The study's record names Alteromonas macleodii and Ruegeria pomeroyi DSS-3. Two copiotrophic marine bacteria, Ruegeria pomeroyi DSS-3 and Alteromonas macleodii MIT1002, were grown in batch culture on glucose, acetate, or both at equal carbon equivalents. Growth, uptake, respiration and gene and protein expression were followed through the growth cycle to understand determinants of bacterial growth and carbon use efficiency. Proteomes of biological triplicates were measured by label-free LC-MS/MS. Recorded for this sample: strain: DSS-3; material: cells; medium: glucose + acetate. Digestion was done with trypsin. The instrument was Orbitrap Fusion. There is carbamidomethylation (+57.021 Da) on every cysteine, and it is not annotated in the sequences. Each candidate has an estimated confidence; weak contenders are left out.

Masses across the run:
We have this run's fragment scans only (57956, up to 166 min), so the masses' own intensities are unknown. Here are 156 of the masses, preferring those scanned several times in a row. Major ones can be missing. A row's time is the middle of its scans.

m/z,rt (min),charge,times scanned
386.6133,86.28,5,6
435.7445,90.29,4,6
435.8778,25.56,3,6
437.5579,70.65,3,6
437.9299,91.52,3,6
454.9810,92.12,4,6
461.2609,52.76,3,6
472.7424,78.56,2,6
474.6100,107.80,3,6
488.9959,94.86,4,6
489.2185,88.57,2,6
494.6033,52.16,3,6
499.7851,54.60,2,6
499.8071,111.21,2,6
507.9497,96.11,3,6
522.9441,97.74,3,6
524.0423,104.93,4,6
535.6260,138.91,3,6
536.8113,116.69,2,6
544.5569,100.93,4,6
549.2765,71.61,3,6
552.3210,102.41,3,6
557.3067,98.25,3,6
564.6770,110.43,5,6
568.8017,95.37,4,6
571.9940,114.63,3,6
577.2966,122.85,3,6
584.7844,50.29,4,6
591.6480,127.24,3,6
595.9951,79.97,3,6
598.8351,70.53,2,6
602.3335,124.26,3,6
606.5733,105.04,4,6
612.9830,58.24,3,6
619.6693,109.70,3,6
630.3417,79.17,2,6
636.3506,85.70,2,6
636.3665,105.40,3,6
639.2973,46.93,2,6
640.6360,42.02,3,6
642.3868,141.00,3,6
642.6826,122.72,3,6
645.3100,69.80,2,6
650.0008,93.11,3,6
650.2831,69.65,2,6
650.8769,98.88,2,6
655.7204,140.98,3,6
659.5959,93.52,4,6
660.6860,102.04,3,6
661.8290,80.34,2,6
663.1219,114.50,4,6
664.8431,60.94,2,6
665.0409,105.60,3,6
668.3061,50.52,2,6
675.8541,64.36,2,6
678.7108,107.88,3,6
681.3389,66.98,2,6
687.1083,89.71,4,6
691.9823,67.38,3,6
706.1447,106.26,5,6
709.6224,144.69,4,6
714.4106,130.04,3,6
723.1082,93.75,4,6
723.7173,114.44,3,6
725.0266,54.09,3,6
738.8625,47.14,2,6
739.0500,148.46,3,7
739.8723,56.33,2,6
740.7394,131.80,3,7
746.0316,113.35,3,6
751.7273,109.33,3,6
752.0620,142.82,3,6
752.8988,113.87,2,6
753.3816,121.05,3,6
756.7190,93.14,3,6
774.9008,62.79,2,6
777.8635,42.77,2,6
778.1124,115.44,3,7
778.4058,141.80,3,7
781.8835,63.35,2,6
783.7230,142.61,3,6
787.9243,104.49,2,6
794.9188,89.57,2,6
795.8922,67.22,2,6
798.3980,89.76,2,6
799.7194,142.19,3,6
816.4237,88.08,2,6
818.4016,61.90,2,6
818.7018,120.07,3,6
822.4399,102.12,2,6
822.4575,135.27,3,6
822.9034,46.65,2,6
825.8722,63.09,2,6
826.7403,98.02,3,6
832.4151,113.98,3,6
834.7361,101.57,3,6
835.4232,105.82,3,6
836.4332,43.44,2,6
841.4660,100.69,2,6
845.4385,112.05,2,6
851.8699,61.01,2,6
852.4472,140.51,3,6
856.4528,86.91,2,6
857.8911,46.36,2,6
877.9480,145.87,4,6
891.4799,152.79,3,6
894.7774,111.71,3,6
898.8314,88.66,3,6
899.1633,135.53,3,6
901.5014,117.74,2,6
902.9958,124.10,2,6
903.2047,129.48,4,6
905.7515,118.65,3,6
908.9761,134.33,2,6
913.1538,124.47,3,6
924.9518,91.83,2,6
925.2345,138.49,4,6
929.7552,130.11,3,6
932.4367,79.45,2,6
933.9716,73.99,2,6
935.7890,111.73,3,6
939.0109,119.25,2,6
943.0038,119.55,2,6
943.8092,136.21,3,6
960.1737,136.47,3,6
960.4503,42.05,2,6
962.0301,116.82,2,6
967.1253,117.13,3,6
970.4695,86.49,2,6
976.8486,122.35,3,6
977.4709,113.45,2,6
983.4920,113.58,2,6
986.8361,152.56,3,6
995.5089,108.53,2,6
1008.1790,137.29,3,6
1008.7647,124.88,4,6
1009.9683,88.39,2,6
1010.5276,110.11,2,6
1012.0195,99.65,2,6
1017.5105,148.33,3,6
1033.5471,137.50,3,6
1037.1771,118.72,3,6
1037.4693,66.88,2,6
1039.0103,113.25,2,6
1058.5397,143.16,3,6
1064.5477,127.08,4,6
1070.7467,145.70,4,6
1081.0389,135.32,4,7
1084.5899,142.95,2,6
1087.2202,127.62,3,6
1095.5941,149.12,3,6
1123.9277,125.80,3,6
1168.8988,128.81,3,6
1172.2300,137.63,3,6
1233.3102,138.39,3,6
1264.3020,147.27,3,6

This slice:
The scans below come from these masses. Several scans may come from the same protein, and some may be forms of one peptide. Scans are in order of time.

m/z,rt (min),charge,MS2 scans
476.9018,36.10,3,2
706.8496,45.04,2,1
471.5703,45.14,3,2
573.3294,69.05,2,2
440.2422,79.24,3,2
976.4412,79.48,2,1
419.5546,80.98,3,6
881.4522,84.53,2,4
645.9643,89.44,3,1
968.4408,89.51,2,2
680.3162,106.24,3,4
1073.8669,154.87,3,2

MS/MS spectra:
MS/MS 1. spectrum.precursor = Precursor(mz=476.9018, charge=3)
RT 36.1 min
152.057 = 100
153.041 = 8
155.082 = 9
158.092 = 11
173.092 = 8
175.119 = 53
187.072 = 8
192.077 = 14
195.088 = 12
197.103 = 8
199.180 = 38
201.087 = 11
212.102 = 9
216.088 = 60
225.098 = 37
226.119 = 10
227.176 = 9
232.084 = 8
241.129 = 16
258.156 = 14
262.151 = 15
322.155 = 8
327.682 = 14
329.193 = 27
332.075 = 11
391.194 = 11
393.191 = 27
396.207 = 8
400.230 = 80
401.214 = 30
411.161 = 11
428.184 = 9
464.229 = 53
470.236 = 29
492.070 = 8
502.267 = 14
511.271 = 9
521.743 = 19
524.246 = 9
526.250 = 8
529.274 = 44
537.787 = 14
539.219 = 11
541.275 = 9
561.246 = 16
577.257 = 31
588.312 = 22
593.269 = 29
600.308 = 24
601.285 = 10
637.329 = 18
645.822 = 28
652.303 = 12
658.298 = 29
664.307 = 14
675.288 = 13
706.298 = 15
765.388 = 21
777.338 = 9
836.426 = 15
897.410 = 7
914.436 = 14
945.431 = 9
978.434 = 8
Candidate peptides:
1. LLSHGEQAEAAM(+15.99)R (firm)
Source protein: Transcriptional regulator, LysR family (SPO2202, Q5LRC7)
Explained peaks:
152.057 = 100 <?>
153.041 = 8 <?>
155.082 = 9 <?>
158.092 = 11 <y1-NH3>
173.092 = 8 <?>
175.119 = 53 <y1>
187.072 = 8 <?>
192.077 = 14 <?>
195.088 = 12 <?>
197.103 = 8 <y3++>
199.180 = 38 <a2>
201.087 = 11 <?>
212.102 = 9 <?>
216.088 = 60 <?>
225.098 = 37 <?>
226.119 = 10 <?>
227.176 = 9 <b2>
232.084 = 8 <?>
241.129 = 16 <?>
258.156 = 14 <y2-CH4SO>
262.151 = 15 <?>
322.155 = 8 <y2>
327.682 = 14 <?>
329.193 = 27 <y3-CH4SO>
332.075 = 11 <?>
391.194 = 11 <?>
393.191 = 27 <y3>
396.207 = 8 <?>
400.230 = 80 <y4-CH4SO>
401.214 = 30 <?>
411.161 = 11 <internal SHGE>
428.184 = 9 <?>
464.229 = 53 <y4>
470.236 = 29 <?>
492.070 = 8 <?>
502.267 = 14 <?>
511.271 = 9 <?>
521.743 = 19 <?>
524.246 = 9 <?>
526.250 = 8 <?>
529.274 = 44 <y5-CH4SO>
537.787 = 14 <?>
539.219 = 11 <?>
541.275 = 9 <?>
561.246 = 16 <?>
577.257 = 31 <?>
588.312 = 22 <?>
593.269 = 29 <y5>
600.308 = 24 <y6-CH4SO>
601.285 = 10 <?>
637.329 = 18 <b6>
645.822 = 28 <?>
652.303 = 12 <?>
658.298 = 29 <y12++>
664.307 = 14 <y6>
675.288 = 13 <?>
706.298 = 15 <?>
765.388 = 21 <b7>
777.338 = 9 <?>
836.426 = 15 <b8>
897.410 = 7 <?>
914.436 = 14 <y9-CH4SO>
945.431 = 9 <?>
978.434 = 8 <y9>
Probably co-isolated: FNKPPAAEGEESR, charge 3, m/z 477.90; its peaks: y2 = 262.15; y3 = 391.19; y5 = 577.26; y6 = 706.30; y7 = 777.34; y9 = 945.43

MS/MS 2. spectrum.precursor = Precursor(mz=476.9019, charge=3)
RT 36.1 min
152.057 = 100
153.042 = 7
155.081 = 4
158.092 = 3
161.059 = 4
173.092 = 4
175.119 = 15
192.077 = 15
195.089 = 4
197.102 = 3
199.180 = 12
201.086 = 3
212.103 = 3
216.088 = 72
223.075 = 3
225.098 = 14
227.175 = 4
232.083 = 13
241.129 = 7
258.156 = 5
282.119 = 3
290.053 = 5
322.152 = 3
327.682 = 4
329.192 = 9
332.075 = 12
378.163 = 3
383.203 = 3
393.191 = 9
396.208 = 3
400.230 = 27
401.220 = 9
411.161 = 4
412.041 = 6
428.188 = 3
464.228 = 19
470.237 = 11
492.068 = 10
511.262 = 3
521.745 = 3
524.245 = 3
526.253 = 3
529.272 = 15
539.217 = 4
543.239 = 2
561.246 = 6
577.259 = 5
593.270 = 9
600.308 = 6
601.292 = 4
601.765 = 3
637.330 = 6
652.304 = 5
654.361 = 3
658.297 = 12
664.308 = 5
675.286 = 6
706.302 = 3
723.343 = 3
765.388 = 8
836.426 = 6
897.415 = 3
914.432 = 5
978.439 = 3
The same precursor as scan 1 and at about the same time. Recurring here: scan 1's b8, y1, y2, y3, y4, y5, y6 and y9.
Candidate peptides:
1. LLSHGEQAEAAM(+15.99)R (firm)
Source protein: Transcriptional regulator, LysR family (SPO2202, Q5LRC7)
Explained peaks:
152.057 = 100 <?>
153.042 = 7 <?>
155.081 = 4 <?>
158.092 = 3 <y1-NH3>
161.059 = 4 <?>
173.092 = 4 <?>
175.119 = 15 <y1>
192.077 = 15 <?>
195.089 = 4 <?>
197.102 = 3 <?>
199.180 = 12 <a2>
201.086 = 3 <?>
212.103 = 3 <?>
216.088 = 72 <?>
223.075 = 3 <?>
225.098 = 14 <?>
227.175 = 4 <b2>
232.083 = 13 <?>
241.129 = 7 <?>
258.156 = 5 <y2-CH4SO>
282.119 = 3 <internal SHG>
290.053 = 5 <?>
322.152 = 3 <y2>
327.682 = 4 <?>
329.192 = 9 <y3-CH4SO>
332.075 = 12 <?>
378.163 = 3 <?>
383.203 = 3 <?>
393.191 = 9 <y3>
396.208 = 3 <?>
400.230 = 27 <y4-CH4SO>
401.220 = 9 <?>
411.161 = 4 <internal SHGE>
412.041 = 6 <?>
428.188 = 3 <?>
464.228 = 19 <y4>
470.237 = 11 <?>
492.068 = 10 <?>
511.262 = 3 <?>
521.745 = 3 <?>
524.245 = 3 <?>
526.253 = 3 <?>
529.272 = 15 <y5-CH4SO>
539.217 = 4 <?>
543.239 = 2 <?>
561.246 = 6 <?>
577.259 = 5 <?>
593.270 = 9 <y5>
600.308 = 6 <y6-CH4SO>
601.292 = 4 <?>
601.765 = 3 <y11++>
637.330 = 6 <b6>
652.304 = 5 <?>
654.361 = 3 <?>
658.297 = 12 <?>
664.308 = 5 <y6>
675.286 = 6 <?>
706.302 = 3 <?>
723.343 = 3 <?>
765.388 = 8 <b7>
836.426 = 6 <b8>
897.415 = 3 <?>
914.432 = 5 <y9-CH4SO>
978.439 = 3 <y9>

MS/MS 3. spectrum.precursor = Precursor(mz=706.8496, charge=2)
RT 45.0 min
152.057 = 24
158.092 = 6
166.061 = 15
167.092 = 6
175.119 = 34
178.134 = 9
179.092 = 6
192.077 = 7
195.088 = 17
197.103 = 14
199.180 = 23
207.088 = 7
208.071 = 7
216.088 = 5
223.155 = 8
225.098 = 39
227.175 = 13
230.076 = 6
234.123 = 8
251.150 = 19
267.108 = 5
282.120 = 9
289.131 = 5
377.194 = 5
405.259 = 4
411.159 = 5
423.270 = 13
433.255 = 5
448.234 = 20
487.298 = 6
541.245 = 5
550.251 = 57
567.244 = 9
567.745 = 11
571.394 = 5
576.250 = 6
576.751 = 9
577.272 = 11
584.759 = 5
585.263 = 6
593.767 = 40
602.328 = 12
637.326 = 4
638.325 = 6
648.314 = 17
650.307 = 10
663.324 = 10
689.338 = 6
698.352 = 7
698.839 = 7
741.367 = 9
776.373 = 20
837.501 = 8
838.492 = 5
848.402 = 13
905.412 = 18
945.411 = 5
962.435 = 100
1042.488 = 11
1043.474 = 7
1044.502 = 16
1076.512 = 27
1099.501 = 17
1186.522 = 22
Relative to scan 1, this peptide measures about 16.00 Da lighter. Recurring here: that scan's b2, b6 and y1. Shifted by that mass: scan 1's y3 to 377.19, y4 to 448.23, y5 to 577.27, y6 to 648.31, y9 to 962.44.
Candidate peptides:
1. LLSHGEQAEAAMR (firm)
Source protein: Transcriptional regulator, LysR family (SPO2202, Q5LRC7)
Explained peaks:
152.057 = 24 <?>
158.092 = 6 <y1-NH3>
166.061 = 15 <?>
167.092 = 6 <internal HG-CO>
175.119 = 34 <y1>
178.134 = 9 <?>
179.092 = 6 <?>
192.077 = 7 <?>
195.088 = 17 <internal HG>
197.103 = 14 <internal SH-CO>
199.180 = 23 <a2>
207.088 = 7 <internal SH-H2O>
208.071 = 7 <?>
216.088 = 5 <?>
223.155 = 8 <?>
225.098 = 39 <internal SH>
227.175 = 13 <b2>
230.076 = 6 <?>
234.123 = 8 <?>
251.150 = 19 <?>
267.108 = 5 <?>
282.120 = 9 <internal SHG>
289.131 = 5 <y2-NH3>
377.194 = 5 <y3>
405.259 = 4 <?>
411.159 = 5 <internal SHGE>
423.270 = 13 <?>
433.255 = 5 <b4-H2O>
448.234 = 20 <y4>
487.298 = 6 <?>
541.245 = 5 <y10-H2O++>
550.251 = 57 <y10++>
567.244 = 9 <?>
567.745 = 11 <?>
571.394 = 5 <?>
576.250 = 6 <?>
576.751 = 9 <?>
577.272 = 11 <y5>
584.759 = 5 <y11-H2O++>
585.263 = 6 <y11-H2O++ iso1>
593.767 = 40 <y11++>
602.328 = 12 <?>
637.326 = 4 <b6>
638.325 = 6 <?>
648.314 = 17 <y6>
650.307 = 10 <y12++>
663.324 = 10 <?>
689.338 = 6 <?>
698.352 = 7 <?>
698.839 = 7 <?>
741.367 = 9 <?>
776.373 = 20 <y7>
837.501 = 8 <?>
838.492 = 5 <?>
848.402 = 13 <?>
905.412 = 18 <y8>
945.411 = 5 <y9-NH3>
962.435 = 100 <y9>
1042.488 = 11 <?>
1043.474 = 7 <?>
1044.502 = 16 <?>
1076.512 = 27 <?>
1099.501 = 17 <y10>
1186.522 = 22 <y11>

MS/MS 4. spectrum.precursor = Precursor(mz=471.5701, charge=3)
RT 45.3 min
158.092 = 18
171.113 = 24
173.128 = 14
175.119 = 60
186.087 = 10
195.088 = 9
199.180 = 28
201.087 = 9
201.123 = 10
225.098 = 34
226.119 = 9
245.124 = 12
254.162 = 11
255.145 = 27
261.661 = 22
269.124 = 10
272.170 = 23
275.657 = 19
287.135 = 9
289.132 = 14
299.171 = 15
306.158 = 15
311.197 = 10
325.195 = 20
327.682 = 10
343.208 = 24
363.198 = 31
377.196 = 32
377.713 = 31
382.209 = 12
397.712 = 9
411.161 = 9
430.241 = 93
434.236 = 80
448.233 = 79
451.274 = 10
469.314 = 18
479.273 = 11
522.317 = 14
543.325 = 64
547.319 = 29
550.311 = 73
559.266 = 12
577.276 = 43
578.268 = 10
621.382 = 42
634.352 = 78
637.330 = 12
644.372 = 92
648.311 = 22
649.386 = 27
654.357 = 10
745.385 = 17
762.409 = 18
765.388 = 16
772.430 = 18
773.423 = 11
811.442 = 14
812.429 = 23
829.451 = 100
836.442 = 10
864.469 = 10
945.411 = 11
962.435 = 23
Same neutral mass as scan 3, in a different charge state and at about the same time. Recurring here: scan 3's b6, y1, y3, y4, y5, y6 and y9.
Candidate peptides:
1. LLSHGEQAEAAMR (firm)
Source protein: Transcriptional regulator, LysR family (SPO2202, Q5LRC7)
Explained peaks:
158.092 = 18 <y1-NH3>
171.113 = 24 <?>
173.128 = 14 <?>
175.119 = 60 <y1>
186.087 = 10 <?>
195.088 = 9 <?>
199.180 = 28 <a2>
201.087 = 9 <?>
201.123 = 10 <?>
225.098 = 34 <?>
226.119 = 9 <?>
245.124 = 12 <?>
254.162 = 11 <?>
255.145 = 27 <?>
261.661 = 22 <?>
269.124 = 10 <?>
272.170 = 23 <?>
275.657 = 19 <?>
287.135 = 9 <?>
289.132 = 14 <y2-NH3>
299.171 = 15 <?>
306.158 = 15 <y2>
311.197 = 10 <?>
325.195 = 20 <?>
327.682 = 10 <?>
343.208 = 24 <?>
363.198 = 31 <?>
377.196 = 32 <y3>
377.713 = 31 <?>
382.209 = 12 <?>
397.712 = 9 <?>
411.161 = 9 <internal SHGE>
430.241 = 93 <?>
434.236 = 80 <?>
448.233 = 79 <y4>
451.274 = 10 <?>
469.314 = 18 <?>
479.273 = 11 <?>
522.317 = 14 <?>
543.325 = 64 <?>
547.319 = 29 <?>
550.311 = 73 <?>
559.266 = 12 <y5-H2O>
577.276 = 43 <y5>
578.268 = 10 <?>
621.382 = 42 <?>
634.352 = 78 <?>
637.330 = 12 <b6>
644.372 = 92 <?>
648.311 = 22 <y6>
649.386 = 27 <?>
654.357 = 10 <?>
745.385 = 17 <?>
762.409 = 18 <?>
765.388 = 16 <b7>
772.430 = 18 <?>
773.423 = 11 <?>
811.442 = 14 <?>
812.429 = 23 <?>
829.451 = 100 <?>
836.442 = 10 <?>
864.469 = 10 <?>
945.411 = 11 <y9-NH3>
962.435 = 23 <y9>
Probably co-isolated: APRPQVQSLATSR, charge 3, m/z 470.93; its peaks: b3 = 325.20; y3 = 363.20; y4 = 434.24; y5 = 547.32; b5 = 550.31; y6 = 634.35; y7 = 762.41; b8 = 864.47

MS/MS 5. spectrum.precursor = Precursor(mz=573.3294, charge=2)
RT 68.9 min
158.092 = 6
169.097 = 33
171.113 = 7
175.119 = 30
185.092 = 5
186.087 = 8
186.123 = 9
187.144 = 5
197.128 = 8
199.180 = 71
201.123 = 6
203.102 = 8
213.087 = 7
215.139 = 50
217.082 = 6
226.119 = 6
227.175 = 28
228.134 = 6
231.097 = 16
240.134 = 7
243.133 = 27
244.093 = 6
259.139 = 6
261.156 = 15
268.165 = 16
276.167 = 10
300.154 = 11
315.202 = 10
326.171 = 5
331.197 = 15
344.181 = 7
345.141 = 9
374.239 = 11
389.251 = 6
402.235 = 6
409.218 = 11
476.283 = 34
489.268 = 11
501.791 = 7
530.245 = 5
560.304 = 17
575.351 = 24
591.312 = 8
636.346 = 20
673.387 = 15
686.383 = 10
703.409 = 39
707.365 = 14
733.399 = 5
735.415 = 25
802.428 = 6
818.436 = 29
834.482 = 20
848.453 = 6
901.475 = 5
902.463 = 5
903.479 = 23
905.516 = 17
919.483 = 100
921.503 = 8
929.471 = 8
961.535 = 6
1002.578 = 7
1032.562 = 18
Candidate peptides:
1. ILTDQVSLTR (firm)
Source protein: Transcriptional regulator, LysR family (SPO2202, Q5LRC7)
Explained peaks:
158.092 = 6 <y1-NH3>
169.097 = 33 <?>
171.113 = 7 <?>
175.119 = 30 <y1>
185.092 = 5 <?>
186.087 = 8 <?>
186.123 = 9 <?>
187.144 = 5 <internal LT-CO>
197.128 = 8 <internal LT-H2O>
199.180 = 71 <a2>
201.123 = 6 <internal SL>
203.102 = 8 <?>
213.087 = 7 <?>
215.139 = 50 <internal LT>
217.082 = 6 <internal TD>
226.119 = 6 <?>
227.175 = 28 <b2>
228.134 = 6 <internal QV>
231.097 = 16 <?>
240.134 = 7 <?>
243.133 = 27 <?>
244.093 = 6 <internal DQ>
259.139 = 6 <y2-NH3>
261.156 = 15 <?>
268.165 = 16 <?>
276.167 = 10 <y2>
300.154 = 11 <?>
315.202 = 10 <?>
326.171 = 5 <?>
331.197 = 15 <?>
344.181 = 7 <?>
345.141 = 9 <internal TDQ>
374.239 = 11 <?>
389.251 = 6 <y3>
402.235 = 6 <?>
409.218 = 11 <?>
476.283 = 34 <y4>
489.268 = 11 <?>
501.791 = 7 <?>
530.245 = 5 <?>
560.304 = 17 <?>
575.351 = 24 <y5>
591.312 = 8 <?>
636.346 = 20 <?>
673.387 = 15 <?>
686.383 = 10 <y6-NH3>
703.409 = 39 <y6>
707.365 = 14 <?>
733.399 = 5 <?>
735.415 = 25 <?>
802.428 = 6 <?>
818.436 = 29 <y7>
834.482 = 20 <?>
848.453 = 6 <?>
901.475 = 5 <y8-H2O>
902.463 = 5 <y8-NH3>
903.479 = 23 <?>
905.516 = 17 <?>
919.483 = 100 <y8>
921.503 = 8 <?>
929.471 = 8 <?>
961.535 = 6 <?>
1002.578 = 7 <?>
1032.562 = 18 <y9>
Probably co-isolated: LETELADLNK, charge 2, m/z 573.31; its peaks: b2 = 243.13; y2 = 261.16; b3 = 344.18; y3 = 374.24; y4 = 489.27; y5 = 560.30; y6 = 673.39; y7 = 802.43; y8 = 903.48

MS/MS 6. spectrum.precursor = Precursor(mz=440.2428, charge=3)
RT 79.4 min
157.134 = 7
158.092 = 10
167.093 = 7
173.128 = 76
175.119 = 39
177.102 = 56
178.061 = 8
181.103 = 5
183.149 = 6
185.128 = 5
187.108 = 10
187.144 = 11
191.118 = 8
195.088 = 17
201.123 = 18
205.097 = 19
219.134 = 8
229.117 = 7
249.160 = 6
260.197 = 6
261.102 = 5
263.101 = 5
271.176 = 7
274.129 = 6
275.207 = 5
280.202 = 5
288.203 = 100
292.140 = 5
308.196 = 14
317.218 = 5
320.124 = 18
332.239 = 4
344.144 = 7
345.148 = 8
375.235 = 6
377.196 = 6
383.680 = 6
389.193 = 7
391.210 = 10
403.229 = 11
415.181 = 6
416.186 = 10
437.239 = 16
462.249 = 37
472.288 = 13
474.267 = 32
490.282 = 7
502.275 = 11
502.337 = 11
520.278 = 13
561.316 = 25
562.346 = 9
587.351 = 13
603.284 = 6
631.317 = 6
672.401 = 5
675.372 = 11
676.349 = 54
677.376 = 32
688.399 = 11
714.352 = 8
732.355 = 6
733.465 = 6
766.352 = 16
Candidate peptides:
1. GHPPIETLADLR (firm)
Source protein: Transcriptional regulator, LysR family (SPO2202, Q5LRC7)
Explained peaks:
157.134 = 7 <?>
158.092 = 10 <y1-NH3>
167.093 = 7 <a2>
173.128 = 76 <?>
175.119 = 39 <y1>
177.102 = 56 <?>
178.061 = 8 <?>
181.103 = 5 <?>
183.149 = 6 <?>
185.128 = 5 <?>
187.108 = 10 <?>
187.144 = 11 <?>
191.118 = 8 <?>
195.088 = 17 <b2>
201.123 = 18 <?>
205.097 = 19 <?>
219.134 = 8 <?>
229.117 = 7 <?>
249.160 = 6 <?>
260.197 = 6 <?>
261.102 = 5 <?>
263.101 = 5 <?>
271.176 = 7 <y2-NH3>
274.129 = 6 <b3-H2O>
275.207 = 5 <?>
280.202 = 5 <?>
288.203 = 100 <y2>
292.140 = 5 <b3>
308.196 = 14 <internal PPI>
317.218 = 5 <?>
320.124 = 18 <?>
332.239 = 4 <?>
344.144 = 7 <?>
345.148 = 8 <?>
375.235 = 6 <?>
377.196 = 6 <?>
383.680 = 6 <?>
389.193 = 7 <b4>
391.210 = 10 <?>
403.229 = 11 <y3>
415.181 = 6 <?>
416.186 = 10 <?>
437.239 = 16 <internal PPIE>
462.249 = 37 <?>
472.288 = 13 <?>
474.267 = 32 <y4>
490.282 = 7 <?>
502.275 = 11 <b5>
502.337 = 11 <?>
520.278 = 13 <?>
561.316 = 25 <?>
562.346 = 9 <?>
587.351 = 13 <y5>
603.284 = 6 <?>
631.317 = 6 <b6>
672.401 = 5 <?>
675.372 = 11 <?>
676.349 = 54 <?>
677.376 = 32 <?>
688.399 = 11 <y6>
714.352 = 8 <b7-H2O>
732.355 = 6 <?>
733.465 = 6 <?>
766.352 = 16 <?>

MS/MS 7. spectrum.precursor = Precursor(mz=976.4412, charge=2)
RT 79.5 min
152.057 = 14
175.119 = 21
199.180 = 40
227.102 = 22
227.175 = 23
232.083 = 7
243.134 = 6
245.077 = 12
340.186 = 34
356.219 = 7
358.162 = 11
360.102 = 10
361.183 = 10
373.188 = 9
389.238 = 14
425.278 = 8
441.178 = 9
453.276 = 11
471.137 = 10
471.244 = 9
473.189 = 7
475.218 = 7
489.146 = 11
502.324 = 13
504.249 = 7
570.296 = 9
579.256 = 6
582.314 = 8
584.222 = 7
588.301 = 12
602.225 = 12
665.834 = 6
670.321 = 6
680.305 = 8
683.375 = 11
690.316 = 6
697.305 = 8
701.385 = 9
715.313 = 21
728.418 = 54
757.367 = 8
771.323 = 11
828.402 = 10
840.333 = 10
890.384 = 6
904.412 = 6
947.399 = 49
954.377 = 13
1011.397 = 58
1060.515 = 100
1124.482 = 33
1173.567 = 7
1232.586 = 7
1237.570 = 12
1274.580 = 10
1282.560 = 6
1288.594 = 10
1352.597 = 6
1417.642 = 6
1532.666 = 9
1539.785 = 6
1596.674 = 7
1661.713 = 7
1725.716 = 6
Candidate peptides:
1. IIEDEDLLGNCTAM(+15.99)GER (firm)
Source protein: Taurine--pyruvate aminotransferase (tpa, Q5LVM7)
Explained peaks:
152.057 = 14 <?>
175.119 = 21 <y1>
199.180 = 40 <a2>
227.102 = 22 <?>
227.175 = 23 <b2>
232.083 = 7 <?>
243.134 = 6 <?>
245.077 = 12 <?>
340.186 = 34 <?>
356.219 = 7 <b3>
358.162 = 11 <internal IED>
360.102 = 10 <internal DED>
361.183 = 10 <y3>
373.188 = 9 <?>
389.238 = 14 <?>
425.278 = 8 <?>
441.178 = 9 <?>
453.276 = 11 <?>
471.137 = 10 <?>
471.244 = 9 <b4>
473.189 = 7 <internal DEDL>
475.218 = 7 <?>
489.146 = 11 <internal EDED>
502.324 = 13 <?>
504.249 = 7 <?>
570.296 = 9 <?>
579.256 = 6 <y5>
582.314 = 8 <?>
584.222 = 7 <?>
588.301 = 12 <?>
602.225 = 12 <?>
665.834 = 6 <?>
670.321 = 6 <?>
680.305 = 8 <y6>
683.375 = 11 <?>
690.316 = 6 <?>
697.305 = 8 <b6-H2O>
701.385 = 9 <?>
715.313 = 21 <b6>
728.418 = 54 <?>
757.367 = 8 <?>
771.323 = 11 <?>
828.402 = 10 <b7>
840.333 = 10 <y7>
890.384 = 6 <y8-CH4SO>
904.412 = 6 <?>
947.399 = 49 <y9-CH4SO>
954.377 = 13 <y8>
1011.397 = 58 <y9>
1060.515 = 100 <?>
1124.482 = 33 <y10>
1173.567 = 7 <y11-CH4SO>
1232.586 = 7 <?>
1237.570 = 12 <y11>
1274.580 = 10 <?>
1282.560 = 6 <?>
1288.594 = 10 <y12-CH4SO>
1352.597 = 6 <y12>
1417.642 = 6 <y13-CH4SO>
1532.666 = 9 <y14-CH4SO>
1539.785 = 6 <?>
1596.674 = 7 <y14>
1661.713 = 7 <y15-CH4SO>
1725.716 = 6 <y15>

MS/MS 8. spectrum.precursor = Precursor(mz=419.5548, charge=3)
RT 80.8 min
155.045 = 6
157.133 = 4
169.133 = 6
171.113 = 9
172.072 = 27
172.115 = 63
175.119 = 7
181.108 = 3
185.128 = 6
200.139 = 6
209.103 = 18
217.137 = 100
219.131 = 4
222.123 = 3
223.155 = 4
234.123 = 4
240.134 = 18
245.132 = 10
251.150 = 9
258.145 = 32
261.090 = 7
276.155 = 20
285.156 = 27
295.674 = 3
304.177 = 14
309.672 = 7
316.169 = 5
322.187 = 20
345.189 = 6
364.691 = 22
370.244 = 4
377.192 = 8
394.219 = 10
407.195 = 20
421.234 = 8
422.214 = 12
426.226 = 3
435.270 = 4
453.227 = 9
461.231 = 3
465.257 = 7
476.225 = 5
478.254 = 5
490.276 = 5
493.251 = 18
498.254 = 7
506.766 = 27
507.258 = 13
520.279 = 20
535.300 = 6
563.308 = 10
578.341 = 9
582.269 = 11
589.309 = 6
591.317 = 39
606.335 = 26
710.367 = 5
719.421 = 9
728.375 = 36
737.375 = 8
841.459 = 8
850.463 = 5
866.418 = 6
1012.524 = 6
Candidate peptides:
1. MLGNLHALMEK (firm)
Source protein: Taurine--pyruvate aminotransferase (tpa, Q5LVM7)
Explained peaks:
155.045 = 6 <?>
157.133 = 4 <internal AL-CO>
169.133 = 6 <?>
171.113 = 9 <internal LG>
172.072 = 27 <internal GN>
172.115 = 63 <?>
175.119 = 7 <?>
181.108 = 3 <internal HA-CO>
185.128 = 6 <internal AL>
200.139 = 6 <?>
209.103 = 18 <internal HA>
217.137 = 100 <a2>
219.131 = 4 <?>
222.123 = 3 <?>
223.155 = 4 <internal LH-CO>
234.123 = 4 <?>
240.134 = 18 <?>
245.132 = 10 <b2>
251.150 = 9 <internal LH>
258.145 = 32 <y2-H2O>
261.090 = 7 <internal ME>
276.155 = 20 <y2>
285.156 = 27 <internal LGN>
295.674 = 3 <?>
304.177 = 14 <?>
309.672 = 7 <?>
316.169 = 5 <internal ALM>
322.187 = 20 <internal LHA>
345.189 = 6 <?>
364.691 = 22 <y6++>
370.244 = 4 <?>
377.192 = 8 <?>
394.219 = 10 <?>
407.195 = 20 <y3>
421.234 = 8 <y7++>
422.214 = 12 <internal GNLH>
426.226 = 3 <?>
435.270 = 4 <internal LHAL>
453.227 = 9 <internal HALM>
461.231 = 3 <?>
465.257 = 7 <?>
476.225 = 5 <?>
478.254 = 5 <y8++>
490.276 = 5 <?>
493.251 = 18 <?>
498.254 = 7 <y9-NH3++>
506.766 = 27 <y9++>
507.258 = 13 <?>
520.279 = 20 <y4>
535.300 = 6 <?>
563.308 = 10 <y10++>
578.341 = 9 <?>
582.269 = 11 <?>
589.309 = 6 <?>
591.317 = 39 <y5>
606.335 = 26 <?>
710.367 = 5 <y6-H2O>
719.421 = 9 <?>
728.375 = 36 <y6>
737.375 = 8 <b7>
841.459 = 8 <y7>
850.463 = 5 <b8>
866.418 = 6 <?>
1012.524 = 6 <y9>

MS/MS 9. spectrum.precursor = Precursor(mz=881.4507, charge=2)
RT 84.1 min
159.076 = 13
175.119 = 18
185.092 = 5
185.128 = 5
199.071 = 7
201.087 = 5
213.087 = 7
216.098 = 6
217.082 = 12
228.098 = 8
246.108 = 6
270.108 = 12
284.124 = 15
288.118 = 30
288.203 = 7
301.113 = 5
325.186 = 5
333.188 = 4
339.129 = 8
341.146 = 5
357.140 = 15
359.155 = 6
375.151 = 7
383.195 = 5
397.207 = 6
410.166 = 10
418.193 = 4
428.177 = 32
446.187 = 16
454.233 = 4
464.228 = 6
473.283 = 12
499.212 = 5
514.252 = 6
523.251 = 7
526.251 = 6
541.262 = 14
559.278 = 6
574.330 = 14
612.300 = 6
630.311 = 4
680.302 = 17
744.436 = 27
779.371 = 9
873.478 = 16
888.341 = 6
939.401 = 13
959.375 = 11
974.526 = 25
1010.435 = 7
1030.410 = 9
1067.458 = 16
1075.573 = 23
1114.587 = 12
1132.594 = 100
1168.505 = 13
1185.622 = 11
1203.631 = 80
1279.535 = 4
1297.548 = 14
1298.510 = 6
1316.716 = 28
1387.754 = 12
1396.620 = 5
Candidate peptides:
1. SASEALAGTTEGLTGQIR (firm)
Source protein: Transcriptional regulator, LysR family (SPO2202, Q5LRC7)
Explained peaks:
159.076 = 13 <b2>
175.119 = 18 <y1>
185.092 = 5 <?>
185.128 = 5 <internal AL>
199.071 = 7 <internal SE-H2O>
201.087 = 5 <internal EA>
213.087 = 7 <?>
216.098 = 6 <?>
217.082 = 12 <internal SE>
228.098 = 8 <b3-H2O>
246.108 = 6 <b3>
270.108 = 12 <internal ASE-H2O>
284.124 = 15 <?>
288.118 = 30 <internal ASE>
288.203 = 7 <y2>
301.113 = 5 <?>
325.186 = 5 <?>
333.188 = 4 <?>
339.129 = 8 <?>
341.146 = 5 <?>
357.140 = 15 <b4-H2O>
359.155 = 6 <internal ASEA>
375.151 = 7 <b4>
383.195 = 5 <?>
397.207 = 6 <?>
410.166 = 10 <?>
418.193 = 4 <a5>
428.177 = 32 <b5-H2O>
446.187 = 16 <b5>
454.233 = 4 <?>
464.228 = 6 <?>
473.283 = 12 <y4>
499.212 = 5 <?>
514.252 = 6 <?>
523.251 = 7 <?>
526.251 = 6 <?>
541.262 = 14 <b6-H2O>
559.278 = 6 <?>
574.330 = 14 <y5>
612.300 = 6 <b7-H2O>
630.311 = 4 <b7>
680.302 = 17 <?>
744.436 = 27 <y7>
779.371 = 9 <?>
873.478 = 16 <y8>
888.341 = 6 <?>
939.401 = 13 <?>
959.375 = 11 <?>
974.526 = 25 <y9>
1010.435 = 7 <?>
1030.410 = 9 <?>
1067.458 = 16 <?>
1075.573 = 23 <y10>
1114.587 = 12 <y11-H2O>
1132.594 = 100 <y11>
1168.505 = 13 <?>
1185.622 = 11 <y12-H2O>
1203.631 = 80 <y12>
1279.535 = 4 <?>
1297.548 = 14 <?>
1298.510 = 6 <?>
1316.716 = 28 <y13>
1387.754 = 12 <y14>
1396.620 = 5 <?>

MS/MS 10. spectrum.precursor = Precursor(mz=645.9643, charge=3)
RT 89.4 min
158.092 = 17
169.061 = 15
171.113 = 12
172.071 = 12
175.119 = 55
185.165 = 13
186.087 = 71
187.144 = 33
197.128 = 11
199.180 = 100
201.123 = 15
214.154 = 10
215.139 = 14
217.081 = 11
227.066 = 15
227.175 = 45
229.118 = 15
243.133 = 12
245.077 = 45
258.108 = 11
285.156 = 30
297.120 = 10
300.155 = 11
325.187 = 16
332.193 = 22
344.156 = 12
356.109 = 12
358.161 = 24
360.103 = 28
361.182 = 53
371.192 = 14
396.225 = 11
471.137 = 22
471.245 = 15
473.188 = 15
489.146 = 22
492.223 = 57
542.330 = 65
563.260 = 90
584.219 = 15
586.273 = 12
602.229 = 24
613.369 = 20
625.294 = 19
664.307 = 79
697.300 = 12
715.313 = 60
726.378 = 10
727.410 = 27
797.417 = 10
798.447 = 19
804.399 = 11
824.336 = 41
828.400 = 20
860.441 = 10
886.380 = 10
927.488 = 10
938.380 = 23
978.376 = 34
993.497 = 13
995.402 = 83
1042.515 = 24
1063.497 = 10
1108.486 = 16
Relative to scan 7, the neutral mass is about 16.00 Da lighter. The peaks in common include scan 7's b2, b4, b6, b7, y1 and y3. Moved by the same mass: scan 7's y5 to 563.26, y6 to 664.31, y7 to 824.34, y8 to 938.38, y9 to 995.40.
Candidate peptides:
1. IIEDEDLLGNCTAMGER (firm)
Source protein: Taurine--pyruvate aminotransferase (tpa, Q5LVM7)
Explained peaks:
158.092 = 17 <y1-NH3>
169.061 = 15 <?>
171.113 = 12 <internal LG>
172.071 = 12 <internal GN>
175.119 = 55 <y1>
185.165 = 13 <?>
186.087 = 71 <?>
187.144 = 33 <?>
197.128 = 11 <?>
199.180 = 100 <a2>
201.123 = 15 <internal DL-CO>
214.154 = 10 <?>
215.139 = 14 <internal IE-CO>
217.081 = 11 <internal ED-CO>
227.066 = 15 <internal ED-H2O>
227.175 = 45 <b2>
229.118 = 15 <internal DL>
243.133 = 12 <internal IE>
245.077 = 45 <internal ED>
258.108 = 11 <?>
285.156 = 30 <?>
297.120 = 10 <?>
300.155 = 11 <?>
325.187 = 16 <?>
332.193 = 22 <?>
344.156 = 12 <y3-NH3>
356.109 = 12 <?>
358.161 = 24 <internal IED>
360.103 = 28 <internal DED>
361.182 = 53 <y3>
371.192 = 14 <?>
396.225 = 11 <?>
471.137 = 22 <?>
471.245 = 15 <b4>
473.188 = 15 <internal DEDL>
489.146 = 22 <internal EDED>
492.223 = 57 <y4>
542.330 = 65 <?>
563.260 = 90 <y5>
584.219 = 15 <?>
586.273 = 12 <?>
602.229 = 24 <?>
613.369 = 20 <?>
625.294 = 19 <?>
664.307 = 79 <y6>
697.300 = 12 <b6-H2O>
715.313 = 60 <b6>
726.378 = 10 <?>
727.410 = 27 <?>
797.417 = 10 <?>
798.447 = 19 <?>
804.399 = 11 <?>
824.336 = 41 <y7>
828.400 = 20 <b7>
860.441 = 10 <?>
886.380 = 10 <?>
927.488 = 10 <?>
938.380 = 23 <y8>
978.376 = 34 <y9-NH3>
993.497 = 13 <?>
995.402 = 83 <y9>
1042.515 = 24 <?>
1063.497 = 10 <?>
1108.486 = 16 <y10>
Probably co-isolated: ANVAADIAAVDEANAPINAK, charge 3, m/z 646.67; its peaks: b2 = 186.09; b3 = 285.16; y3 = 332.19; y5 = 542.33; y6 = 613.37; b8 = 726.38; y7 = 727.41; b9 = 797.42; y8 = 798.45; y9 = 927.49; y10 = 1042.52

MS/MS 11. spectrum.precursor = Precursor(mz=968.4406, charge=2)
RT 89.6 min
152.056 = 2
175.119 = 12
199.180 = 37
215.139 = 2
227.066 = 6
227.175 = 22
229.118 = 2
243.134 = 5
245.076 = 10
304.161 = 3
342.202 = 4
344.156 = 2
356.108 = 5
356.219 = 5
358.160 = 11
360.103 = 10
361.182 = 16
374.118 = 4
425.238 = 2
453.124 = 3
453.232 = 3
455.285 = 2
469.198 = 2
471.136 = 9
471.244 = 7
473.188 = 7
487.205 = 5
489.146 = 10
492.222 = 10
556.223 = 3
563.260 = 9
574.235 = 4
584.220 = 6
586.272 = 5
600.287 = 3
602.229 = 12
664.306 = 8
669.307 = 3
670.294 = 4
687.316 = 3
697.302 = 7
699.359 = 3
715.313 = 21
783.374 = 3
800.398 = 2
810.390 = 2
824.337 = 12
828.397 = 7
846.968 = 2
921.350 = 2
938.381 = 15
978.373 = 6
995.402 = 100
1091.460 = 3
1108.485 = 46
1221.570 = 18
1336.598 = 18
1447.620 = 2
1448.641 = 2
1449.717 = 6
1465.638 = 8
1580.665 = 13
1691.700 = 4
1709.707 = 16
Same neutral mass as scan 10, at another charge and at about the same time. Recurring here: scan 10's y3, y4, y5, y6, y7, y8, y9 and y10.
Candidate peptides:
1. IIEDEDLLGNCTAMGER (firm)
Source protein: Taurine--pyruvate aminotransferase (tpa, Q5LVM7)
Explained peaks:
152.056 = 2 <?>
175.119 = 12 <y1>
199.180 = 37 <a2>
215.139 = 2 <internal IE-CO>
227.066 = 6 <internal ED-H2O>
227.175 = 22 <b2>
229.118 = 2 <internal DL>
243.134 = 5 <internal IE>
245.076 = 10 <internal ED>
304.161 = 3 <y2>
342.202 = 4 <internal DLL>
344.156 = 2 <y3-NH3>
356.108 = 5 <internal EDE-H2O>
356.219 = 5 <b3>
358.160 = 11 <internal IED>
360.103 = 10 <internal DED>
361.182 = 16 <y3>
374.118 = 4 <internal EDE>
425.238 = 2 <?>
453.124 = 3 <?>
453.232 = 3 <b4-H2O>
455.285 = 2 <?>
469.198 = 2 <?>
471.136 = 9 <?>
471.244 = 7 <b4>
473.188 = 7 <internal DEDL>
487.205 = 5 <internal IEDE>
489.146 = 10 <internal EDED>
492.222 = 10 <y4>
556.223 = 3 <?>
563.260 = 9 <y5>
574.235 = 4 <?>
584.220 = 6 <?>
586.272 = 5 <?>
600.287 = 3 <b5>
602.229 = 12 <?>
664.306 = 8 <y6>
669.307 = 3 <?>
670.294 = 4 <?>
687.316 = 3 <a6>
697.302 = 7 <b6-H2O>
699.359 = 3 <?>
715.313 = 21 <b6>
783.374 = 3 <?>
800.398 = 2 <a7>
810.390 = 2 <b7-H2O>
824.337 = 12 <y7>
828.397 = 7 <b7>
846.968 = 2 <?>
921.350 = 2 <y8-NH3>
938.381 = 15 <y8>
978.373 = 6 <y9-NH3>
995.402 = 100 <y9>
1091.460 = 3 <y10-NH3>
1108.485 = 46 <y10>
1221.570 = 18 <y11>
1336.598 = 18 <y12>
1447.620 = 2 <y13-H2O>
1448.641 = 2 <?>
1449.717 = 6 <?>
1465.638 = 8 <y13>
1580.665 = 13 <y14>
1691.700 = 4 <y15-H2O>
1709.707 = 16 <y15>

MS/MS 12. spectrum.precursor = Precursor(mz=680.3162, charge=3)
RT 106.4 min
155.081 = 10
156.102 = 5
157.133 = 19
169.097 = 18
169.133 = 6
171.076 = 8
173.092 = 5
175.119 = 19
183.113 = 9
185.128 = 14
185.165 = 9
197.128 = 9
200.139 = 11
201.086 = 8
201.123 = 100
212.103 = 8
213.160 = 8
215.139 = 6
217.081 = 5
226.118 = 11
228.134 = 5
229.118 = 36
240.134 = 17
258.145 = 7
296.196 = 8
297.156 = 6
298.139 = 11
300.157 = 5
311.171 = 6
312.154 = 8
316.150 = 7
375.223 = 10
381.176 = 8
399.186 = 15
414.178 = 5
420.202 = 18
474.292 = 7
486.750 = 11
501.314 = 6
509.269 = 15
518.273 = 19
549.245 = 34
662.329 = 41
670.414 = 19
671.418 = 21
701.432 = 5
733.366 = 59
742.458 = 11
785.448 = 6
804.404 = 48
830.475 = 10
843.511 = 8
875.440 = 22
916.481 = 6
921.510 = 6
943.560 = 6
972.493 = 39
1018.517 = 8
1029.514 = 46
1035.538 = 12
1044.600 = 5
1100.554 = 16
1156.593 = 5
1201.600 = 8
Candidate peptides:
1. DISTFGGCTAGPAAALENMR (firm)
Source protein: Taurine--pyruvate aminotransferase (tpa, Q5LVM7)
Explained peaks:
155.081 = 10 <internal GP>
156.102 = 5 <?>
157.133 = 19 <internal AL-CO>
169.097 = 18 <internal PA>
169.133 = 6 <?>
171.076 = 8 <?>
173.092 = 5 <internal TA>
175.119 = 19 <y1>
183.113 = 9 <?>
185.128 = 14 <internal AL>
185.165 = 9 <?>
197.128 = 9 <?>
200.139 = 11 <?>
201.086 = 8 <?>
201.123 = 100 <a2>
212.103 = 8 <?>
213.160 = 8 <?>
215.139 = 6 <?>
217.081 = 5 <?>
226.118 = 11 <internal AGP>
228.134 = 5 <?>
229.118 = 36 <b2>
240.134 = 17 <internal PAA>
258.145 = 7 <?>
296.196 = 8 <?>
297.156 = 6 <internal AGPA>
298.139 = 11 <b3-H2O>
300.157 = 5 <?>
311.171 = 6 <internal PAAA>
312.154 = 8 <?>
316.150 = 7 <b3>
375.223 = 10 <?>
381.176 = 8 <?>
399.186 = 15 <b4-H2O>
414.178 = 5 <?>
420.202 = 18 <y3>
474.292 = 7 <?>
486.750 = 11 <y9++>
501.314 = 6 <?>
509.269 = 15 <?>
518.273 = 19 <?>
549.245 = 34 <y4>
662.329 = 41 <y5>
670.414 = 19 <?>
671.418 = 21 <?>
701.432 = 5 <?>
733.366 = 59 <y6>
742.458 = 11 <?>
785.448 = 6 <?>
804.404 = 48 <y7>
830.475 = 10 <?>
843.511 = 8 <?>
875.440 = 22 <y8>
916.481 = 6 <?>
921.510 = 6 <?>
943.560 = 6 <?>
972.493 = 39 <y9>
1018.517 = 8 <?>
1029.514 = 46 <y10>
1035.538 = 12 <?>
1044.600 = 5 <?>
1100.554 = 16 <y11>
1156.593 = 5 <?>
1201.600 = 8 <y12>
Probably co-isolated: QVAMHIAAVNPAALSEAEMDPVVVEK, charge 4, m/z 680.60; its peaks: b2 = 228.13; y3 = 375.22; y4 = 474.29; y6 = 670.41; y8 = 916.48; b10 = 1035.54

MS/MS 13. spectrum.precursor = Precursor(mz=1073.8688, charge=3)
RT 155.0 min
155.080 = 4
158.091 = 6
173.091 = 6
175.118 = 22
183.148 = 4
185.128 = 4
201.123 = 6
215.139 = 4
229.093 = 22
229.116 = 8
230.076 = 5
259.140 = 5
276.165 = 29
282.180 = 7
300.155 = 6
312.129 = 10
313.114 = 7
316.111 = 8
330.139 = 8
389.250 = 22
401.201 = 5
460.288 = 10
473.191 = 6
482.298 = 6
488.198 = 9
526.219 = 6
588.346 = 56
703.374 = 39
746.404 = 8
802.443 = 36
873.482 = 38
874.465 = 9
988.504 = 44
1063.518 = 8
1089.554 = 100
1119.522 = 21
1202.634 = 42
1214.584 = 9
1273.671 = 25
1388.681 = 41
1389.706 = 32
Candidate peptides:
1. NNTLCFSPALIATAEDIDAITDAVDQALTR (firm)
Source protein: Taurine--pyruvate aminotransferase (tpa, Q5LVM7)
Explained peaks:
155.080 = 4 <internal AT-H2O>
158.091 = 6 <y1-NH3>
173.091 = 6 <internal AT>
175.118 = 22 <y1>
183.148 = 4 <?>
185.128 = 4 <internal AL>
201.123 = 6 <internal DI-CO>
215.139 = 4 <internal TL>
229.093 = 22 <b2>
229.116 = 8 <internal DI>
230.076 = 5 <?>
259.140 = 5 <y2-NH3>
276.165 = 29 <y2>
282.180 = 7 <internal PAL>
300.155 = 6 <internal IDA>
312.129 = 10 <b3-H2O>
313.114 = 7 <b3-NH3>
316.111 = 8 <internal AED>
330.139 = 8 <b3>
389.250 = 22 <y3>
401.201 = 5 <internal DAIT>
460.288 = 10 <y4>
473.191 = 6 <?>
482.298 = 6 <?>
488.198 = 9 <?>
526.219 = 6 <?>
588.346 = 56 <y5>
703.374 = 39 <y6>
746.404 = 8 <?>
802.443 = 36 <y7>
873.482 = 38 <y8>
874.465 = 9 <?>
988.504 = 44 <y9>
1063.518 = 8 <?>
1089.554 = 100 <y10>
1119.522 = 21 <?>
1202.634 = 42 <y11>
1214.584 = 9 <b11-NH3>
1273.671 = 25 <y12>
1388.681 = 41 <y13>
1389.706 = 32 <?>

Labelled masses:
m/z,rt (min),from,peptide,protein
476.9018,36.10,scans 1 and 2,LLSHGEQAEAAM(+15.99)R,"Transcriptional regulator, LysR family (Q5LRC7)"
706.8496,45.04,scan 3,LLSHGEQAEAAMR,"Transcriptional regulator, LysR family (Q5LRC7)"
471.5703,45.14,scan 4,LLSHGEQAEAAMR,"Transcriptional regulator, LysR family (Q5LRC7)"
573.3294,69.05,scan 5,ILTDQVSLTR,"Transcriptional regulator, LysR family (Q5LRC7)"
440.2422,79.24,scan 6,GHPPIETLADLR,"Transcriptional regulator, LysR family (Q5LRC7)"
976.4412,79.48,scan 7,IIEDEDLLGNCTAM(+15.99)GER,tpa
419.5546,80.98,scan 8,MLGNLHALMEK,tpa
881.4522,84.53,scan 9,SASEALAGTTEGLTGQIR,"Transcriptional regulator, LysR family (Q5LRC7)"
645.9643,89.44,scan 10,IIEDEDLLGNCTAMGER,tpa
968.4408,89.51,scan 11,IIEDEDLLGNCTAMGER,tpa
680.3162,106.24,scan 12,DISTFGGCTAGPAAALENMR,tpa
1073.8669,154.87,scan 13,NNTLCFSPALIATAEDIDAITDAVDQALTR,tpa

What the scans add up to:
- Scans 1, 2, 3, 4, 5, 6 and 9: 4 peptides of Transcriptional regulator, LysR family (SPO2202, Q5LRC7). These scans cover residues 66-96, 175-186 and 251-260 of its 300 residues.
- Scans 7, 8, 10, 11, 12 and 13: 4 peptides of Taurine--pyruvate aminotransferase (tpa, Q5LVM7). These scans cover residues 328-375 and 433-462 of its 465 residues.